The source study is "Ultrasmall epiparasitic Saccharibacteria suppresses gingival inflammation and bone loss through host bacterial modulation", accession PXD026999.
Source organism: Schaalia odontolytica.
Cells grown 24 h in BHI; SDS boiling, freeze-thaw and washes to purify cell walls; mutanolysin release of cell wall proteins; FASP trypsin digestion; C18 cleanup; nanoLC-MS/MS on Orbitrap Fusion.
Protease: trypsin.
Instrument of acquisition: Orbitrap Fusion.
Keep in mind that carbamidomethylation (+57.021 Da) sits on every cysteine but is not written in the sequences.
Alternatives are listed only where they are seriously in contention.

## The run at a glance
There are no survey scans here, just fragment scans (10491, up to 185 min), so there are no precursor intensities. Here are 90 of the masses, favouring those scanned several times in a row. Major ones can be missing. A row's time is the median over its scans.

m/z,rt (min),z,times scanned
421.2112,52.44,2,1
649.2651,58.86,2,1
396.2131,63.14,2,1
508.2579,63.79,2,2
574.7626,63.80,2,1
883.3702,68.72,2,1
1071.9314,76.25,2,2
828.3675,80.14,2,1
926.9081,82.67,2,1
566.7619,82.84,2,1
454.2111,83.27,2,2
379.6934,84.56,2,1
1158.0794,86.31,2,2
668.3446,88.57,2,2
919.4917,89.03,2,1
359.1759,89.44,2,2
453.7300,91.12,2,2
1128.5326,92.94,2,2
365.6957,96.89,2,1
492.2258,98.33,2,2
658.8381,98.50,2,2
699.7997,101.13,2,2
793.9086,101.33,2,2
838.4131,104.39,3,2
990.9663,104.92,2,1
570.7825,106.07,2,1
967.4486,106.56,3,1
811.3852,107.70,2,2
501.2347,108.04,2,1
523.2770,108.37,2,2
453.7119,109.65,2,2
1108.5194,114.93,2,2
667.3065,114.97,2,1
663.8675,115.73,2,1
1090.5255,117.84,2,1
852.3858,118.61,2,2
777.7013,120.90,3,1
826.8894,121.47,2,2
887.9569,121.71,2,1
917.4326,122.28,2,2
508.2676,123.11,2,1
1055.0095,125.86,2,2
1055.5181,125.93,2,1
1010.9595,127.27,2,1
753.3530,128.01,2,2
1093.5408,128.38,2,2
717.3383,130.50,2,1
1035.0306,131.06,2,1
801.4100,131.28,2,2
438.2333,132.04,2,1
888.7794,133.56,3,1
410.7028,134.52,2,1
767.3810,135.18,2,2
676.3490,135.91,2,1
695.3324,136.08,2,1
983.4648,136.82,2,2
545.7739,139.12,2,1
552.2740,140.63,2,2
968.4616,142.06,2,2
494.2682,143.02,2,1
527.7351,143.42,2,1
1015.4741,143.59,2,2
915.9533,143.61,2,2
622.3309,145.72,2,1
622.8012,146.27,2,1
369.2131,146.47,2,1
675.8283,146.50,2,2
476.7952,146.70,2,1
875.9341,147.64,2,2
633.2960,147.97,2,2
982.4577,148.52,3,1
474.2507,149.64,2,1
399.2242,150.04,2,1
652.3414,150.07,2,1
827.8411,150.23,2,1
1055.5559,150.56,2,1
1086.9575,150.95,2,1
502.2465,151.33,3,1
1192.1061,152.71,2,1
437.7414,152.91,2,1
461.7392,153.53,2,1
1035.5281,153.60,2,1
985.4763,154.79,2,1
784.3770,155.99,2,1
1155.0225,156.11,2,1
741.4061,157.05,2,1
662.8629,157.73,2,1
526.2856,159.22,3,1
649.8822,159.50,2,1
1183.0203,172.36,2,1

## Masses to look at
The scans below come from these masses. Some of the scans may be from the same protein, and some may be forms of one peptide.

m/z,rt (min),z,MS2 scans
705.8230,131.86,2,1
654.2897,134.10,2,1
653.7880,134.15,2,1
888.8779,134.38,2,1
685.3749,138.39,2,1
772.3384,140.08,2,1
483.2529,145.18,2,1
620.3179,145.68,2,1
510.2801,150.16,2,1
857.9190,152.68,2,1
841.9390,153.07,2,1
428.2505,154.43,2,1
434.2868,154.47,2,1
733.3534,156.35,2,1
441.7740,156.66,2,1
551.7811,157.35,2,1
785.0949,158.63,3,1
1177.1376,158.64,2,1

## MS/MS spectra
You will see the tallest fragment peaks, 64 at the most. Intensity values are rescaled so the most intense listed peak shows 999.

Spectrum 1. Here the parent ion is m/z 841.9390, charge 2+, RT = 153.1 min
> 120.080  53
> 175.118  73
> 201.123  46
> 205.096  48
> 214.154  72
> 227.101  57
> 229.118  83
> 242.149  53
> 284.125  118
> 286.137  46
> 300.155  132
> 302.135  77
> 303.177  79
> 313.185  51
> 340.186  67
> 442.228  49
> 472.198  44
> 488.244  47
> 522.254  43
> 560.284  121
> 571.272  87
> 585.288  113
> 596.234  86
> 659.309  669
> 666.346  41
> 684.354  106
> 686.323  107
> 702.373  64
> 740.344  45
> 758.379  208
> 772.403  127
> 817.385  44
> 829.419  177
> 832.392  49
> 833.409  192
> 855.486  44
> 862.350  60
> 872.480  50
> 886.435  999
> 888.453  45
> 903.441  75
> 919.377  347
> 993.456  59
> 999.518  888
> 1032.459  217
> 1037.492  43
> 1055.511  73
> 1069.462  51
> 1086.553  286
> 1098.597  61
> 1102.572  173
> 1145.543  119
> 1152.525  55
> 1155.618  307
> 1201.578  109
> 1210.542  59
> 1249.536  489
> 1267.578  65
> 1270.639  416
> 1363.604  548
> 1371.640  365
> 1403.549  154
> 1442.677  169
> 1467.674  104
Sequences that fit:
1. VEAIDGVLGAVPQSGDR, 99%
Peak assignments: 175.118 -> y1, 201.123 -> a2, 229.118 -> b2, 242.149 -> int. LGA, 286.137 -> int. IDG, 300.155 -> b3, 585.288 -> b6, 659.309 -> y6, 666.346 -> b7-H2O, 684.354 -> b7, 758.379 -> y7, 829.419 -> y8, 886.435 -> y9, 999.518 -> y10, 1098.597 -> y11, 1155.618 -> y12, 1270.639 -> y13

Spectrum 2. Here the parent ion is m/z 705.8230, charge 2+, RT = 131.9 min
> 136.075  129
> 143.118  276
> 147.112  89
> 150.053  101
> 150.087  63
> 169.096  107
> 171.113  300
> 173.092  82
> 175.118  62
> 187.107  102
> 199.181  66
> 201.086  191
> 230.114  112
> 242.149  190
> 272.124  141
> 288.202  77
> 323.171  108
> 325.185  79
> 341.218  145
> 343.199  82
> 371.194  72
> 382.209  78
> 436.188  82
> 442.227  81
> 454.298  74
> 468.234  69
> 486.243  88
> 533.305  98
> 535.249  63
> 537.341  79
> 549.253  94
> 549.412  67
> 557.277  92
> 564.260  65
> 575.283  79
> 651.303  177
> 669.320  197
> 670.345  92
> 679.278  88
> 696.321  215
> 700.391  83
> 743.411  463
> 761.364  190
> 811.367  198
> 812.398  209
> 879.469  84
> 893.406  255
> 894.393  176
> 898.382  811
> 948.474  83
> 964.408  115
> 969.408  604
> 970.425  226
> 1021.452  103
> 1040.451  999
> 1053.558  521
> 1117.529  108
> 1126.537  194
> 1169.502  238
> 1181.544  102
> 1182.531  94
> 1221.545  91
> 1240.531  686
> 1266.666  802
Sequences that fit:
1. AVAEAASDFSDEAK, 99%
Peak assignments: 143.118 -> a2, 147.112 -> y1, 171.113 -> b2, 230.114 -> int. AAS, 242.149 -> b3, 272.124 -> int. AEA, 343.199 -> a4, 371.194 -> b4, 442.227 -> b5, 549.253 -> y5, 696.321 -> y6, 898.382 -> y8, 969.408 -> y9, 1040.451 -> y10, 1169.502 -> y11, 1240.531 -> y12

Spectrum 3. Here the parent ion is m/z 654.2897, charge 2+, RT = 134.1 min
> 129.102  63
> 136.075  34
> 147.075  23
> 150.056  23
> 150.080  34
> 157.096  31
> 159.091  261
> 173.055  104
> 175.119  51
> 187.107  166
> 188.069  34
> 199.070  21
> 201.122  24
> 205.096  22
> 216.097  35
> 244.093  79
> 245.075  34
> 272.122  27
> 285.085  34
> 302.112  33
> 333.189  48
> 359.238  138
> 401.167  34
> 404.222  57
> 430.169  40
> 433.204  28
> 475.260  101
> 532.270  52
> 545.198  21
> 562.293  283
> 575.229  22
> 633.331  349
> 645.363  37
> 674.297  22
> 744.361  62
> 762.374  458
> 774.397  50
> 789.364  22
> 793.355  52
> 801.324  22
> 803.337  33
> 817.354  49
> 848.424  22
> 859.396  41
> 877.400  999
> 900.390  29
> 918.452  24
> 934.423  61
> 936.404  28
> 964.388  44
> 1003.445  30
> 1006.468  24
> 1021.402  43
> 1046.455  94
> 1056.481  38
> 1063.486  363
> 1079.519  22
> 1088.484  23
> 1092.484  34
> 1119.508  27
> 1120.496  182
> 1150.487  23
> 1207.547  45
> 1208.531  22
Sequences that fit:
1. DGAWDEASAASAR isolated at M+1, 99%
Peak assignments: 159.091 -> immonium W, 173.055 -> b2, 175.119 -> y1, 216.097 -> a3, 244.093 -> b3, 245.075 -> int. DE, 302.112 -> int. WD, 333.189 -> y3, 404.222 -> y4, 430.169 -> b4, 475.260 -> y5, 545.198 -> b5, 562.293 -> y6, 633.331 -> y7, 744.361 -> y8-H2O, 762.374 -> y8, 859.396 -> y9-H2O, 877.400 -> y9, 1046.455 -> y10-NH3, 1063.486 -> y10

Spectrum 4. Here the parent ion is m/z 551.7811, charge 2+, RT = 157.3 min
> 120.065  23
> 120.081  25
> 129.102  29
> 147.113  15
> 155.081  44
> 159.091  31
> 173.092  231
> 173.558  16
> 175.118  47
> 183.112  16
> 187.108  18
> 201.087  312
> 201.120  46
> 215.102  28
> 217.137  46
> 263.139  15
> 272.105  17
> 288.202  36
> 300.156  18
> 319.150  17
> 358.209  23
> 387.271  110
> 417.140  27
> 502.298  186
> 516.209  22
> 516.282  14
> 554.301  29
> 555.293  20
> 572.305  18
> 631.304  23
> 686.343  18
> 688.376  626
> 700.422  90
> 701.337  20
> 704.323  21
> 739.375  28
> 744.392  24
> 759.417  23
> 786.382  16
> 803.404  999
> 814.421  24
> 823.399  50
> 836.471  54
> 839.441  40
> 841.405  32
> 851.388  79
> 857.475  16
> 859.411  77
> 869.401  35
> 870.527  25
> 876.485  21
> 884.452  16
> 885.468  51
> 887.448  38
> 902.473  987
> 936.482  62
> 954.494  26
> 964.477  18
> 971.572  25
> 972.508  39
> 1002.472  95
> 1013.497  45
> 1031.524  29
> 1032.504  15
Sequences that fit:
1. AEVDWDVIR, 99%
Peak assignments: 159.091 -> immonium W, 173.092 -> a2, 175.118 -> y1, 187.108 -> int. VD-CO, 201.087 -> b2, 215.102 -> int. VD, 288.202 -> y2, 300.156 -> b3, 387.271 -> y3, 417.140 -> int. DWD, 502.298 -> y4, 516.209 -> int. VDWD, 688.376 -> y5, 786.382 -> y6-NH3, 803.404 -> y6, 902.473 -> y7, 1013.497 -> y8-H2O, 1031.524 -> y8

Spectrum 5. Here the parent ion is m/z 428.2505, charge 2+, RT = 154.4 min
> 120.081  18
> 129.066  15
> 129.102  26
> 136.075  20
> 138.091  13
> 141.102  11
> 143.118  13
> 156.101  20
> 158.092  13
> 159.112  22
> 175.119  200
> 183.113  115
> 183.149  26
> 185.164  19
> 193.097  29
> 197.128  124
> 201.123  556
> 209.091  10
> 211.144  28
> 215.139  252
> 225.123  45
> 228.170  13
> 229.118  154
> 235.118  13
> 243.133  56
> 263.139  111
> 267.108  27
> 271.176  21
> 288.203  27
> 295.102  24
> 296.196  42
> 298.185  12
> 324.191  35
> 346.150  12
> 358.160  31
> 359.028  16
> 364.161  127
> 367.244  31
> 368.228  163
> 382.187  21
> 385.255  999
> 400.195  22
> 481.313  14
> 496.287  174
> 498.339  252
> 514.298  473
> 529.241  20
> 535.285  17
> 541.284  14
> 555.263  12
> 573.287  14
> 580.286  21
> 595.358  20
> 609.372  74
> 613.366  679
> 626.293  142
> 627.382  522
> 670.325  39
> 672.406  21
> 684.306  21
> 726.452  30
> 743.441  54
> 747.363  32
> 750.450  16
Sequences that fit:
1. DLELPLR, 95%
Peak assignments: 158.092 -> y1-NH3, 175.119 -> y1, 183.149 -> int. LP-CO, 201.123 -> a2, 211.144 -> int. LP, 215.139 -> int. LE-CO, 225.123 -> int. LE-H2O, 229.118 -> b2, 243.133 -> int. LE, 271.176 -> y2-NH3, 288.203 -> y2, 358.160 -> b3, 367.244 -> y3-H2O, 368.228 -> y3-NH3, 385.255 -> y3, 481.313 -> y4-NH3, 498.339 -> y4, 609.372 -> y5-H2O, 627.382 -> y5

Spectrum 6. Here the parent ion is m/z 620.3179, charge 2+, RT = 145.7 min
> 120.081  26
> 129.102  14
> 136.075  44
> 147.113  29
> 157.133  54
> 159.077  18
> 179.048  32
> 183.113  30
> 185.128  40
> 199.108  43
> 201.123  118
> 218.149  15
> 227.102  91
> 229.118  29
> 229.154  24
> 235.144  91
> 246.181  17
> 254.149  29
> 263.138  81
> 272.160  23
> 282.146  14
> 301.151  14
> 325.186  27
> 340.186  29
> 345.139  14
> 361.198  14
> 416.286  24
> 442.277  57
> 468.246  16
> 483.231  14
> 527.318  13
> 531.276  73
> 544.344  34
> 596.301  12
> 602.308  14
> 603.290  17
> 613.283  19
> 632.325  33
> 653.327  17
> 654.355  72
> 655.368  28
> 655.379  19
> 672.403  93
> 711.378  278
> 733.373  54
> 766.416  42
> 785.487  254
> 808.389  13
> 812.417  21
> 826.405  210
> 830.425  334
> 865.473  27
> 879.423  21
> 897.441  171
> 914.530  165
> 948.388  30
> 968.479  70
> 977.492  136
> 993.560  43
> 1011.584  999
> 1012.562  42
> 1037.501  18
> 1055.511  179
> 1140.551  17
Sequences that fit:
1. VYFPTTPTDAK, 99%
Peak assignments: 120.081 -> immonium F, 129.102 -> y1-H2O, 136.075 -> immonium Y, 147.113 -> y1, 201.123 -> y2-NH3, 218.149 -> y2, 235.144 -> a2, 263.138 -> b2, 531.276 -> y5, 613.283 -> int. PTTPTD, 632.325 -> y6, 733.373 -> y7, 812.417 -> y8-H2O, 830.425 -> y8, 977.492 -> y9, 1140.551 -> y10

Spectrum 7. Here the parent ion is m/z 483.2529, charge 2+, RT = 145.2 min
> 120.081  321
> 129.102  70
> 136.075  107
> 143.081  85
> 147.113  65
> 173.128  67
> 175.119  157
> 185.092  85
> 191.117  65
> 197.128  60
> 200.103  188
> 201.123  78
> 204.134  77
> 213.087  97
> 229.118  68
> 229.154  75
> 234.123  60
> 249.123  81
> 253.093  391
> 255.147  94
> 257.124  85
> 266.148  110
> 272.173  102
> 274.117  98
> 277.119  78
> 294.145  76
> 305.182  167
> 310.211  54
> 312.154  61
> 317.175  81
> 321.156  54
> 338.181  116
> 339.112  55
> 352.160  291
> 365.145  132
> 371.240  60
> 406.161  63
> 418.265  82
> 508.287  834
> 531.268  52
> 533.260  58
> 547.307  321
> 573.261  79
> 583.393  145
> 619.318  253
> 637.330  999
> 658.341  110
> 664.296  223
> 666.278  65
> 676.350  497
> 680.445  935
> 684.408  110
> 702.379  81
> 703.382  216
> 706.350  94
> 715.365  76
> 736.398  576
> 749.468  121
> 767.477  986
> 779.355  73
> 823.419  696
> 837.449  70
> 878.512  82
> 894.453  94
Sequences that fit:
1. AAFEEITGK, 99%
Peak assignments: 120.081 -> immonium F, 129.102 -> y1-H2O, 143.081 -> b2, 147.113 -> y1, 201.123 -> y4-NH3++, 204.134 -> y2, 305.182 -> y3, 406.161 -> int. FEE, 418.265 -> y4, 547.307 -> y5, 658.341 -> y6-H2O, 676.350 -> y6, 823.419 -> y7, 894.453 -> y8

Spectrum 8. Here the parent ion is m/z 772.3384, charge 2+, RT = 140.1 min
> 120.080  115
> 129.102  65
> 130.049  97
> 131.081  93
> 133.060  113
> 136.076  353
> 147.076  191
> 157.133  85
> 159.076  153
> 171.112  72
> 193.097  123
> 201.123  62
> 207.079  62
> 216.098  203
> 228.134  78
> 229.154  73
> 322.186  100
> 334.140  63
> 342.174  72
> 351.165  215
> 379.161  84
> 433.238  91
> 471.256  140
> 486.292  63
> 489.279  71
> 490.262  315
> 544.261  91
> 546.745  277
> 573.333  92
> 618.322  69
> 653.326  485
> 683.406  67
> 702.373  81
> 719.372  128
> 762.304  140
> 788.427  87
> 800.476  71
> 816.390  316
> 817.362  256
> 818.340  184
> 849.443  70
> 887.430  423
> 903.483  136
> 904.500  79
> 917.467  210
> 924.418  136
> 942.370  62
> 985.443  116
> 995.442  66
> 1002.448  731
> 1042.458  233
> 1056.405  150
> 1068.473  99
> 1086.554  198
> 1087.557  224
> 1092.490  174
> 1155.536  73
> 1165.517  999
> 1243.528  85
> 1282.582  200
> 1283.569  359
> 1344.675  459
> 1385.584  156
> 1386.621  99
Sequences that fit:
1. SAGYYDAYYGSAQK, 99%
Peak assignments: 129.102 -> y1-H2O, 131.081 -> a2, 136.076 -> immonium Y, 159.076 -> b2, 216.098 -> b3, 351.165 -> a4, 379.161 -> b4, 433.238 -> y4, 490.262 -> y5, 653.326 -> y6, 816.390 -> y7, 887.430 -> y8, 1002.448 -> y9, 1165.517 -> y10, 1385.584 -> y12

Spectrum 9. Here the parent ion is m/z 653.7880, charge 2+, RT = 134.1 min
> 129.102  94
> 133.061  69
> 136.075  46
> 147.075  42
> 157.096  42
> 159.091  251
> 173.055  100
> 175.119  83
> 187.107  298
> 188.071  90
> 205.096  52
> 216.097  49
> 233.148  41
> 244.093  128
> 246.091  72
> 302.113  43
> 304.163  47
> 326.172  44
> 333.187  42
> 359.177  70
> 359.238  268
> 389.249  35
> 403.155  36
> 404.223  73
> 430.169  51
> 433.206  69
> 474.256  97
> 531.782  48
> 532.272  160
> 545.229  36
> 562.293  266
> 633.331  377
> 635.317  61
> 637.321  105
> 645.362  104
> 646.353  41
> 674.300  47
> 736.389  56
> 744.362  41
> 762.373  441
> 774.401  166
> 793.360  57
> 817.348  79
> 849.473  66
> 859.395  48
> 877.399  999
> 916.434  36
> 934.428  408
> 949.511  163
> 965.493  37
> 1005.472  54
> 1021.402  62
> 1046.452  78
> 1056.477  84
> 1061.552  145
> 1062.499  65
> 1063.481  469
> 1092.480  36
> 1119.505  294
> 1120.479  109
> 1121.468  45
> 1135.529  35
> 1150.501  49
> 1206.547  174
Sequences that fit:
1. DGAWDEASAASAR, 99%
Peak assignments: 159.091 -> immonium W, 173.055 -> b2, 175.119 -> y1, 216.097 -> a3, 244.093 -> b3, 302.113 -> int. WD, 333.187 -> y3, 404.223 -> y4, 430.169 -> b4, 562.293 -> y6, 633.331 -> y7, 744.362 -> y8-H2O, 762.373 -> y8, 859.395 -> y9-H2O, 877.399 -> y9, 1046.452 -> y10-NH3, 1063.481 -> y10

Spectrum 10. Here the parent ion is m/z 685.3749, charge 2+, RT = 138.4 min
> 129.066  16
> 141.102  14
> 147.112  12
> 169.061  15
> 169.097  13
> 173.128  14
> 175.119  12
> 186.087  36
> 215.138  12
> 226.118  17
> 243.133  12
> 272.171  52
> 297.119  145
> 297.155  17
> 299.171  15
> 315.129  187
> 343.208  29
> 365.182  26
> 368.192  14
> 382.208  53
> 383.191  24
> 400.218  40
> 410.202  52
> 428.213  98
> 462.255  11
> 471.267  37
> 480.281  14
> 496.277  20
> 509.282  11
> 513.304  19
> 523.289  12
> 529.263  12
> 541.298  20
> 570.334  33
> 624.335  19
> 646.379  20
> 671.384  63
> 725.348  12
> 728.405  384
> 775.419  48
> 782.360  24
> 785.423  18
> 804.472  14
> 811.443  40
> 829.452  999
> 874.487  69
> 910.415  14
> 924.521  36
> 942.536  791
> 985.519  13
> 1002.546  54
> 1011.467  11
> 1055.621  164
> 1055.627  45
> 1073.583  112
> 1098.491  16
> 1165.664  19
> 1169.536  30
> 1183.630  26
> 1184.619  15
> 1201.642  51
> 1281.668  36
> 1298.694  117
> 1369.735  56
Sequences that fit:
1. APQAQVEALESVK, 90%
Peak assignments: 141.102 -> a2, 147.112 -> y1, 169.097 -> b2, 297.155 -> b3, 368.192 -> b4, 462.255 -> y4, 646.379 -> y6, 775.419 -> y7, 874.487 -> y8, 985.519 -> y9-NH3, 1002.546 -> y9, 1073.583 -> y10, 1183.630 -> y11-H2O, 1184.619 -> y11-NH3, 1201.642 -> y11, 1281.668 -> y12-NH3, 1298.694 -> y12, 1369.735 -> precursor
Further peaks fit a co-eluting peptide: EGQIITGTVQAPR (2+, m/z 685.38): 175.119 -> y1, 272.171 -> y2, 315.129 -> b3, 343.208 -> y3, 428.213 -> b4, 471.267 -> y4, 541.298 -> b5, 570.334 -> y5, 671.384 -> y6, 728.405 -> y7, 829.452 -> y8, 942.536 -> y9, 1055.621 -> y10

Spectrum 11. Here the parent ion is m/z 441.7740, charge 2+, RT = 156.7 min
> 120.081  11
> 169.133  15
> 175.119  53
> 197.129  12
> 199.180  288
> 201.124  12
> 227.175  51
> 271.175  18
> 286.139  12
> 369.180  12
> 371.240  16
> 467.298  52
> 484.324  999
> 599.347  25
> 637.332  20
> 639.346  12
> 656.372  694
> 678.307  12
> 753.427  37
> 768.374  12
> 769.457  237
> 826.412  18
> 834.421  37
Sequences that fit:
1. IIGDPVLR, 99%
Peak assignments: 169.133 -> int. PV-CO, 175.119 -> y1, 197.129 -> int. PV, 199.180 -> a2, 227.175 -> b2, 271.175 -> y2-NH3, 286.139 -> int. IGD, 467.298 -> y4-NH3, 484.324 -> y4, 599.347 -> y5, 639.346 -> y6-NH3, 656.372 -> y6, 769.457 -> y7

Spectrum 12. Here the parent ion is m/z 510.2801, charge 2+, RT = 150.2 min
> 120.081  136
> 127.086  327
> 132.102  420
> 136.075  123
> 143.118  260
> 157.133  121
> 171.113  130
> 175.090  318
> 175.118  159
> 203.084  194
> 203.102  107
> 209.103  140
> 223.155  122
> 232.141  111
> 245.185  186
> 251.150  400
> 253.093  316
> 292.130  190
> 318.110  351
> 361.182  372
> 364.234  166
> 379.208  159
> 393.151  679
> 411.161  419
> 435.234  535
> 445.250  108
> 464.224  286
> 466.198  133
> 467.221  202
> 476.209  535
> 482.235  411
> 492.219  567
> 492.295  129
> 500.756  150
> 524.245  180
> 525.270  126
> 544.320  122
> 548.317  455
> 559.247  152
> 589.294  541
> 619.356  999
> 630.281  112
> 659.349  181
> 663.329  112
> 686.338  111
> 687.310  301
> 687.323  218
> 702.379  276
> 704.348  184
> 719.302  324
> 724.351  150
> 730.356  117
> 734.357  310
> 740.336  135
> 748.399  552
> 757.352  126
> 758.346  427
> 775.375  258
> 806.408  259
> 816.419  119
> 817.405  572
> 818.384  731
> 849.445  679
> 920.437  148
Sequences that fit:
1. GLTEALPYR, 99%
Peak assignments: 136.075 -> immonium Y, 143.118 -> a2, 171.113 -> b2, 175.118 -> y1, 435.234 -> y3, 548.317 -> y4, 619.356 -> y5, 748.399 -> y6, 849.445 -> y7

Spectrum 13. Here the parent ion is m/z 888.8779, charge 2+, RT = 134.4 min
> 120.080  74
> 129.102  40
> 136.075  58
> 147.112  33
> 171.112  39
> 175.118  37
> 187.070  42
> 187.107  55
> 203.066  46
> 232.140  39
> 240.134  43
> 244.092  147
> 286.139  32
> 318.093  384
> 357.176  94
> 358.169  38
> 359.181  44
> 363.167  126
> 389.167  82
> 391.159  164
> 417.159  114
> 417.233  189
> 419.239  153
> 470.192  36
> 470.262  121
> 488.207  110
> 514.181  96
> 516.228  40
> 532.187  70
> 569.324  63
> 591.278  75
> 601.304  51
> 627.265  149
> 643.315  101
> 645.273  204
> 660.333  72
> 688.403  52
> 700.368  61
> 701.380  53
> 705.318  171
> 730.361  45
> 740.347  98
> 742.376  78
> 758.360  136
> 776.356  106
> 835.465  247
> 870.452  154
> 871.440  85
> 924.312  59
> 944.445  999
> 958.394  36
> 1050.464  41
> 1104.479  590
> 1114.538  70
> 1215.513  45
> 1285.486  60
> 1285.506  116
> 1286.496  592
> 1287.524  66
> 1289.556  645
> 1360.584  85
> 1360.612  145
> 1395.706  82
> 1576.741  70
Sequences that fit:
1. SDDVAGQCPAANWEEK, 99%
Peak assignments: 129.102 -> y1-H2O, 147.112 -> y1, 171.112 -> int. VA, 203.066 -> b2, 240.134 -> int. PAA, 286.139 -> int. DVA, 318.093 -> b3, 389.167 -> a4, 417.159 -> b4, 470.192 -> b5-H2O, 591.278 -> y4, 705.318 -> y5, 776.356 -> y6, 944.445 -> y8, 1104.479 -> y9, 1215.513 -> y10-NH3, 1289.556 -> y11, 1360.584 -> y12

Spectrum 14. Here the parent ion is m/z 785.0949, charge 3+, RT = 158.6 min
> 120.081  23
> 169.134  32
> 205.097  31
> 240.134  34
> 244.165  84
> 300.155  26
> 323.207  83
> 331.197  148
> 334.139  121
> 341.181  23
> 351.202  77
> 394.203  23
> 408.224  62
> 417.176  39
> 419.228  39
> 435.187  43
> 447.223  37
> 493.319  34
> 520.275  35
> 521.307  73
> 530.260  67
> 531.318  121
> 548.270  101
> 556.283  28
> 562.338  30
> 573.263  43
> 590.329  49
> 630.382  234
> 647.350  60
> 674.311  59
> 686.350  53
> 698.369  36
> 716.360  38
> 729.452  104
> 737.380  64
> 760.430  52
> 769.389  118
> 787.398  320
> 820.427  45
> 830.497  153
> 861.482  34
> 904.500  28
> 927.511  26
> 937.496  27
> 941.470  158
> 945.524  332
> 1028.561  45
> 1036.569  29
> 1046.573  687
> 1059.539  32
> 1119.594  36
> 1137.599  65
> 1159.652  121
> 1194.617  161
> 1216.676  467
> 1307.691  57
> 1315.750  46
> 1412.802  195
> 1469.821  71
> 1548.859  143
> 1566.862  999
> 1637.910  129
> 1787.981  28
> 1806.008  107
Sequences that fit:
1. FGEITPAAPGPVGITDTVVTVSPK, 99%
Peak assignments: 120.081 -> immonium F, 205.097 -> b2, 240.134 -> int. PAA, 244.165 -> y2, 300.155 -> int. GEI, 331.197 -> y3, 334.139 -> b3, 341.181 -> int. TPAA, 351.202 -> int. PGPV, 408.224 -> int. PGPVG, 419.228 -> a4, 447.223 -> b4, 520.275 -> a5, 521.307 -> int. PGPVGI, 530.260 -> b5-H2O, 531.318 -> y5, 548.270 -> b5, 630.382 -> y6, 716.360 -> b7, 729.452 -> y7, 769.389 -> b8-H2O, 787.398 -> b8, 830.497 -> y8, 927.511 -> y9-H2O, 941.470 -> b10, 945.524 -> y9, 1028.561 -> y10-H2O, 1046.573 -> y10, 1119.594 -> b12-H2O, 1137.599 -> b12, 1159.652 -> y11, 1194.617 -> b13, 1216.676 -> y12, 1307.691 -> b14, 1315.750 -> y13, 1412.802 -> y14, 1469.821 -> y15, 1548.859 -> y16-H2O, 1566.862 -> y16, 1637.910 -> y17, 1787.981 -> y19-H2O, 1806.008 -> y19

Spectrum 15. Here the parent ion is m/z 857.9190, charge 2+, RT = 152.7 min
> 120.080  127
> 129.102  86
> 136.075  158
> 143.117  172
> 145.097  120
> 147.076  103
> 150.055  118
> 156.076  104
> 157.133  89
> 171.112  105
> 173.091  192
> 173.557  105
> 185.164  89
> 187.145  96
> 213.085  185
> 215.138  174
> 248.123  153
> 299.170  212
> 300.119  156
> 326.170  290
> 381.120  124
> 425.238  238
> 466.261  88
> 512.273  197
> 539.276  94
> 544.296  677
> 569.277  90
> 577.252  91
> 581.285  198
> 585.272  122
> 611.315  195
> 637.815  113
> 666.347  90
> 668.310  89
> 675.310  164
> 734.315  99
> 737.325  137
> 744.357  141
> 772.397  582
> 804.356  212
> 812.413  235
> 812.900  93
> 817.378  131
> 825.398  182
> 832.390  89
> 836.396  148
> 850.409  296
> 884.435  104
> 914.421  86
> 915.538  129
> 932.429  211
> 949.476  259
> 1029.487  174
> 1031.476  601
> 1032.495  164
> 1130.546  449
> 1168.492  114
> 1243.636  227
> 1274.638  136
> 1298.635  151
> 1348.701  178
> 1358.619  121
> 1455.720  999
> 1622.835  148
Sequences that fit:
1. TASPDLVVQEHDQLY, 99%
Peak assignments: 136.075 -> immonium Y, 145.097 -> a2, 173.091 -> b2, 300.119 -> int. SPD, 326.170 -> int. PDL, 425.238 -> int. PDLV, 637.815 -> b12-H2O++, 666.347 -> b7-H2O, 675.310 -> y5, 804.356 -> y6, 932.429 -> y7, 1031.476 -> y8, 1130.546 -> y9, 1243.636 -> y10, 1455.720 -> y12

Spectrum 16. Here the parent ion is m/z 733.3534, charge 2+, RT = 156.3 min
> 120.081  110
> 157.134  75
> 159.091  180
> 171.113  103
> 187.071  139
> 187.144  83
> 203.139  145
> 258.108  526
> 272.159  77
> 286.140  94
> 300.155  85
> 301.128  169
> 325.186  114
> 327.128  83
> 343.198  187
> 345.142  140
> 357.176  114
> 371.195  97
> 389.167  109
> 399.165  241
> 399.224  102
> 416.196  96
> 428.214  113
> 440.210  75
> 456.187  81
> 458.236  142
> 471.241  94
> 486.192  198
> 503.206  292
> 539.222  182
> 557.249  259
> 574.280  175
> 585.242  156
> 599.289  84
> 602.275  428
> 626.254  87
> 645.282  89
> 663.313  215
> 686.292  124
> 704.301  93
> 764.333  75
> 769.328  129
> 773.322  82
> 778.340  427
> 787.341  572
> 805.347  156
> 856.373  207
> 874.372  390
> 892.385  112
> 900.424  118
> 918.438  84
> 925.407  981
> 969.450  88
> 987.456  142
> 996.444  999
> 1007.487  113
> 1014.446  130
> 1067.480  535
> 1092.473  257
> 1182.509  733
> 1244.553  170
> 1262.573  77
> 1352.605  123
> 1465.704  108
Sequences that fit:
1. LGLDAAFDEQQMK, 99%
Peak assignments: 120.081 -> immonium F, 171.113 -> b2, 258.108 -> int. DAA, 286.140 -> int. GLD, 300.155 -> int. LDA, 357.176 -> int. GLDA, 371.195 -> int. LDAA, 399.224 -> b4, 663.313 -> y5, 778.340 -> y6, 925.407 -> y7, 996.444 -> y8, 1067.480 -> y9, 1182.509 -> y10, 1352.605 -> y12, 1465.704 -> precursor

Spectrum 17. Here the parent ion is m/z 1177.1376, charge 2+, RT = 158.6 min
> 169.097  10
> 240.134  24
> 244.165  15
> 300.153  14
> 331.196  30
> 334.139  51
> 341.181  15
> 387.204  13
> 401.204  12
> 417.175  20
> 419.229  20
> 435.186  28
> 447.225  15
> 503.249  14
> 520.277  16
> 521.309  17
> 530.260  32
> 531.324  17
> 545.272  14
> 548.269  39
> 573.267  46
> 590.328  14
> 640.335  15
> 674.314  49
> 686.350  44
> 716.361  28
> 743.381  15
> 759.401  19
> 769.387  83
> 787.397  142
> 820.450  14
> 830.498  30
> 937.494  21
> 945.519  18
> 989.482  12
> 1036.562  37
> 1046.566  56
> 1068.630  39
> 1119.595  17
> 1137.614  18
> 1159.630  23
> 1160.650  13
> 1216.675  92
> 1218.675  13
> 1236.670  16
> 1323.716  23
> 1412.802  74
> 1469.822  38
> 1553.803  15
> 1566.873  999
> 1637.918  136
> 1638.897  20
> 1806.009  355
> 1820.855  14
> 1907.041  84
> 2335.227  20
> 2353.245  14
The same neutral mass as scan 14, at another charge and at about the same time. Recurring here: scan 14's y9, y10, y12, y14, y15, y16, y17 and y19.
Sequences that fit:
1. FGEITPAAPGPVGITDTVVTVSPK, 99%
Peak assignments: 169.097 -> int. PA, 240.134 -> int. PAA, 244.165 -> y2, 300.153 -> int. GEI, 331.196 -> y3, 334.139 -> b3, 341.181 -> int. TPAA, 401.204 -> int. GEIT, 419.229 -> a4, 447.225 -> b4, 520.277 -> a5, 521.309 -> int. PGPVGI, 530.260 -> b5-H2O, 548.269 -> b5, 716.361 -> b7, 759.401 -> a8, 769.387 -> b8-H2O, 787.397 -> b8, 830.498 -> y8, 945.519 -> y9, 1046.566 -> y10, 1119.595 -> b12-H2O, 1216.675 -> y12, 1412.802 -> y14, 1469.822 -> y15, 1566.873 -> y16, 1637.918 -> y17, 1806.009 -> y19, 1907.041 -> y20

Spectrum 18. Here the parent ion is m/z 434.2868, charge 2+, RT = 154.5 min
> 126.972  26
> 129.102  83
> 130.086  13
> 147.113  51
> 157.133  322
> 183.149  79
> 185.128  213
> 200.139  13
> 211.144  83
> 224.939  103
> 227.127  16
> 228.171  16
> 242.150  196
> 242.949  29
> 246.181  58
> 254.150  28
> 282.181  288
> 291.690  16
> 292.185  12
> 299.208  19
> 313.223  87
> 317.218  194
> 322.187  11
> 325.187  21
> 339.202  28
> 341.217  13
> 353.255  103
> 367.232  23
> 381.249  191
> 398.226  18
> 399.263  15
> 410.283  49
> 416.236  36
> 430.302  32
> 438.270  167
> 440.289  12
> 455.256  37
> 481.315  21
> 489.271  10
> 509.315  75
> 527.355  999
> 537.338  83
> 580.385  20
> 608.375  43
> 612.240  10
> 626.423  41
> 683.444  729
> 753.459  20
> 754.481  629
Sequences that fit:
1. LAGVPIAVK, 99%
Peak assignments: 129.102 -> y1-H2O, 130.086 -> y1-NH3, 147.113 -> y1, 157.133 -> a2, 183.149 -> int. PI-CO, 185.128 -> b2, 211.144 -> int. PI, 228.171 -> y2-H2O, 242.150 -> b3, 246.181 -> y2, 254.150 -> int. GVP, 282.181 -> int. PIA, 299.208 -> y3-H2O, 313.223 -> a4, 317.218 -> y3, 325.187 -> int. AGVP, 341.217 -> b4, 367.232 -> int. GVPI, 381.249 -> int. VPIA, 430.302 -> y4, 438.270 -> b5, 527.355 -> y5, 626.423 -> y6, 683.444 -> y7, 754.481 -> y8

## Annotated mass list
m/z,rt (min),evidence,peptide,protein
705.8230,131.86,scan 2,AVAEAASDFSDEAK,PTS mannose transporter subunit IIABC (A0A0V8RSK9)
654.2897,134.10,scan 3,DGAWDEASAASAR isolated at M+1,valS
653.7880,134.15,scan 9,DGAWDEASAASAR,valS
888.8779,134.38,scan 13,SDDVAGQCPAANWEEK,gatA
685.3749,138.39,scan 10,APQAQVEALESVK,valS
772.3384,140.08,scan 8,SAGYYDAYYGSAQK,gatA
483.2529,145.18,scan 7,AAFEEITGK,valS
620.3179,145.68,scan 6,VYFPTTPTDAK,dihydrolipoyllysine-residue succinyltransferase (A0A857AAQ7)
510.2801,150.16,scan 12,GLTEALPYR,dihydrolipoyllysine-residue succinyltransferase (A0A857AAQ7)
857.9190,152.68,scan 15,TASPDLVVQEHDQLY,TrkA family potassium uptake protein (A0A857A629)
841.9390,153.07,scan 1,VEAIDGVLGAVPQSGDR,PTS mannose transporter subunit IIABC (A0A0V8RSK9)
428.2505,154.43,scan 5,DLELPLR,valS
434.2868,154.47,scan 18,LAGVPIAVK,gatA
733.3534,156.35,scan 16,LGLDAAFDEQQMK,valS
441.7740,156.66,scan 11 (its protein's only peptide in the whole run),IIGDPVLR,Peptide deformylase (A0A2X0TYM3) (rests on one peptide)
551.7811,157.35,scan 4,AEVDWDVIR,PTS mannose transporter subunit IIABC (A0A0V8RSK9)
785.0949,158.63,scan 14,FGEITPAAPGPVGITDTVVTVSPK,PTS mannose transporter subunit IIABC (A0A0V8RSK9)
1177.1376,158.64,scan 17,FGEITPAAPGPVGITDTVVTVSPK,PTS mannose transporter subunit IIABC (A0A0V8RSK9)

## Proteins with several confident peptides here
- Scans 1, 2, 4, 14 and 17: 4 peptides of PTS mannose transporter subunit IIABC (APY09_06090, A0A0V8RSK9). These scans cover residues 43-59, 522-535, 639-647 and 665-688 of its 690 residues.
- Scans 3, 5, 7, 9, 10 and 16: 5 peptides of Valine--tRNA ligase (valS, A0A2I1HZA3). These scans cover residues 336-342, 366-374, 647-659, 750-762 and 849-861 of its 903 residues.
- Scans 6 and 12: 2 peptides of dihydrolipoyllysine-residue succinyltransferase (FOC40_09455, A0A857AAQ7). These scans cover residues 508-516 and 608-618 of its 817 residues.
- Scans 8, 13 and 18: 3 peptides of Glutamyl-tRNA(Gln) amidotransferase subunit A (gatA, A0A2X0VE19). These scans cover residues 72-80, 376-389 and 486-501 of its 501 residues.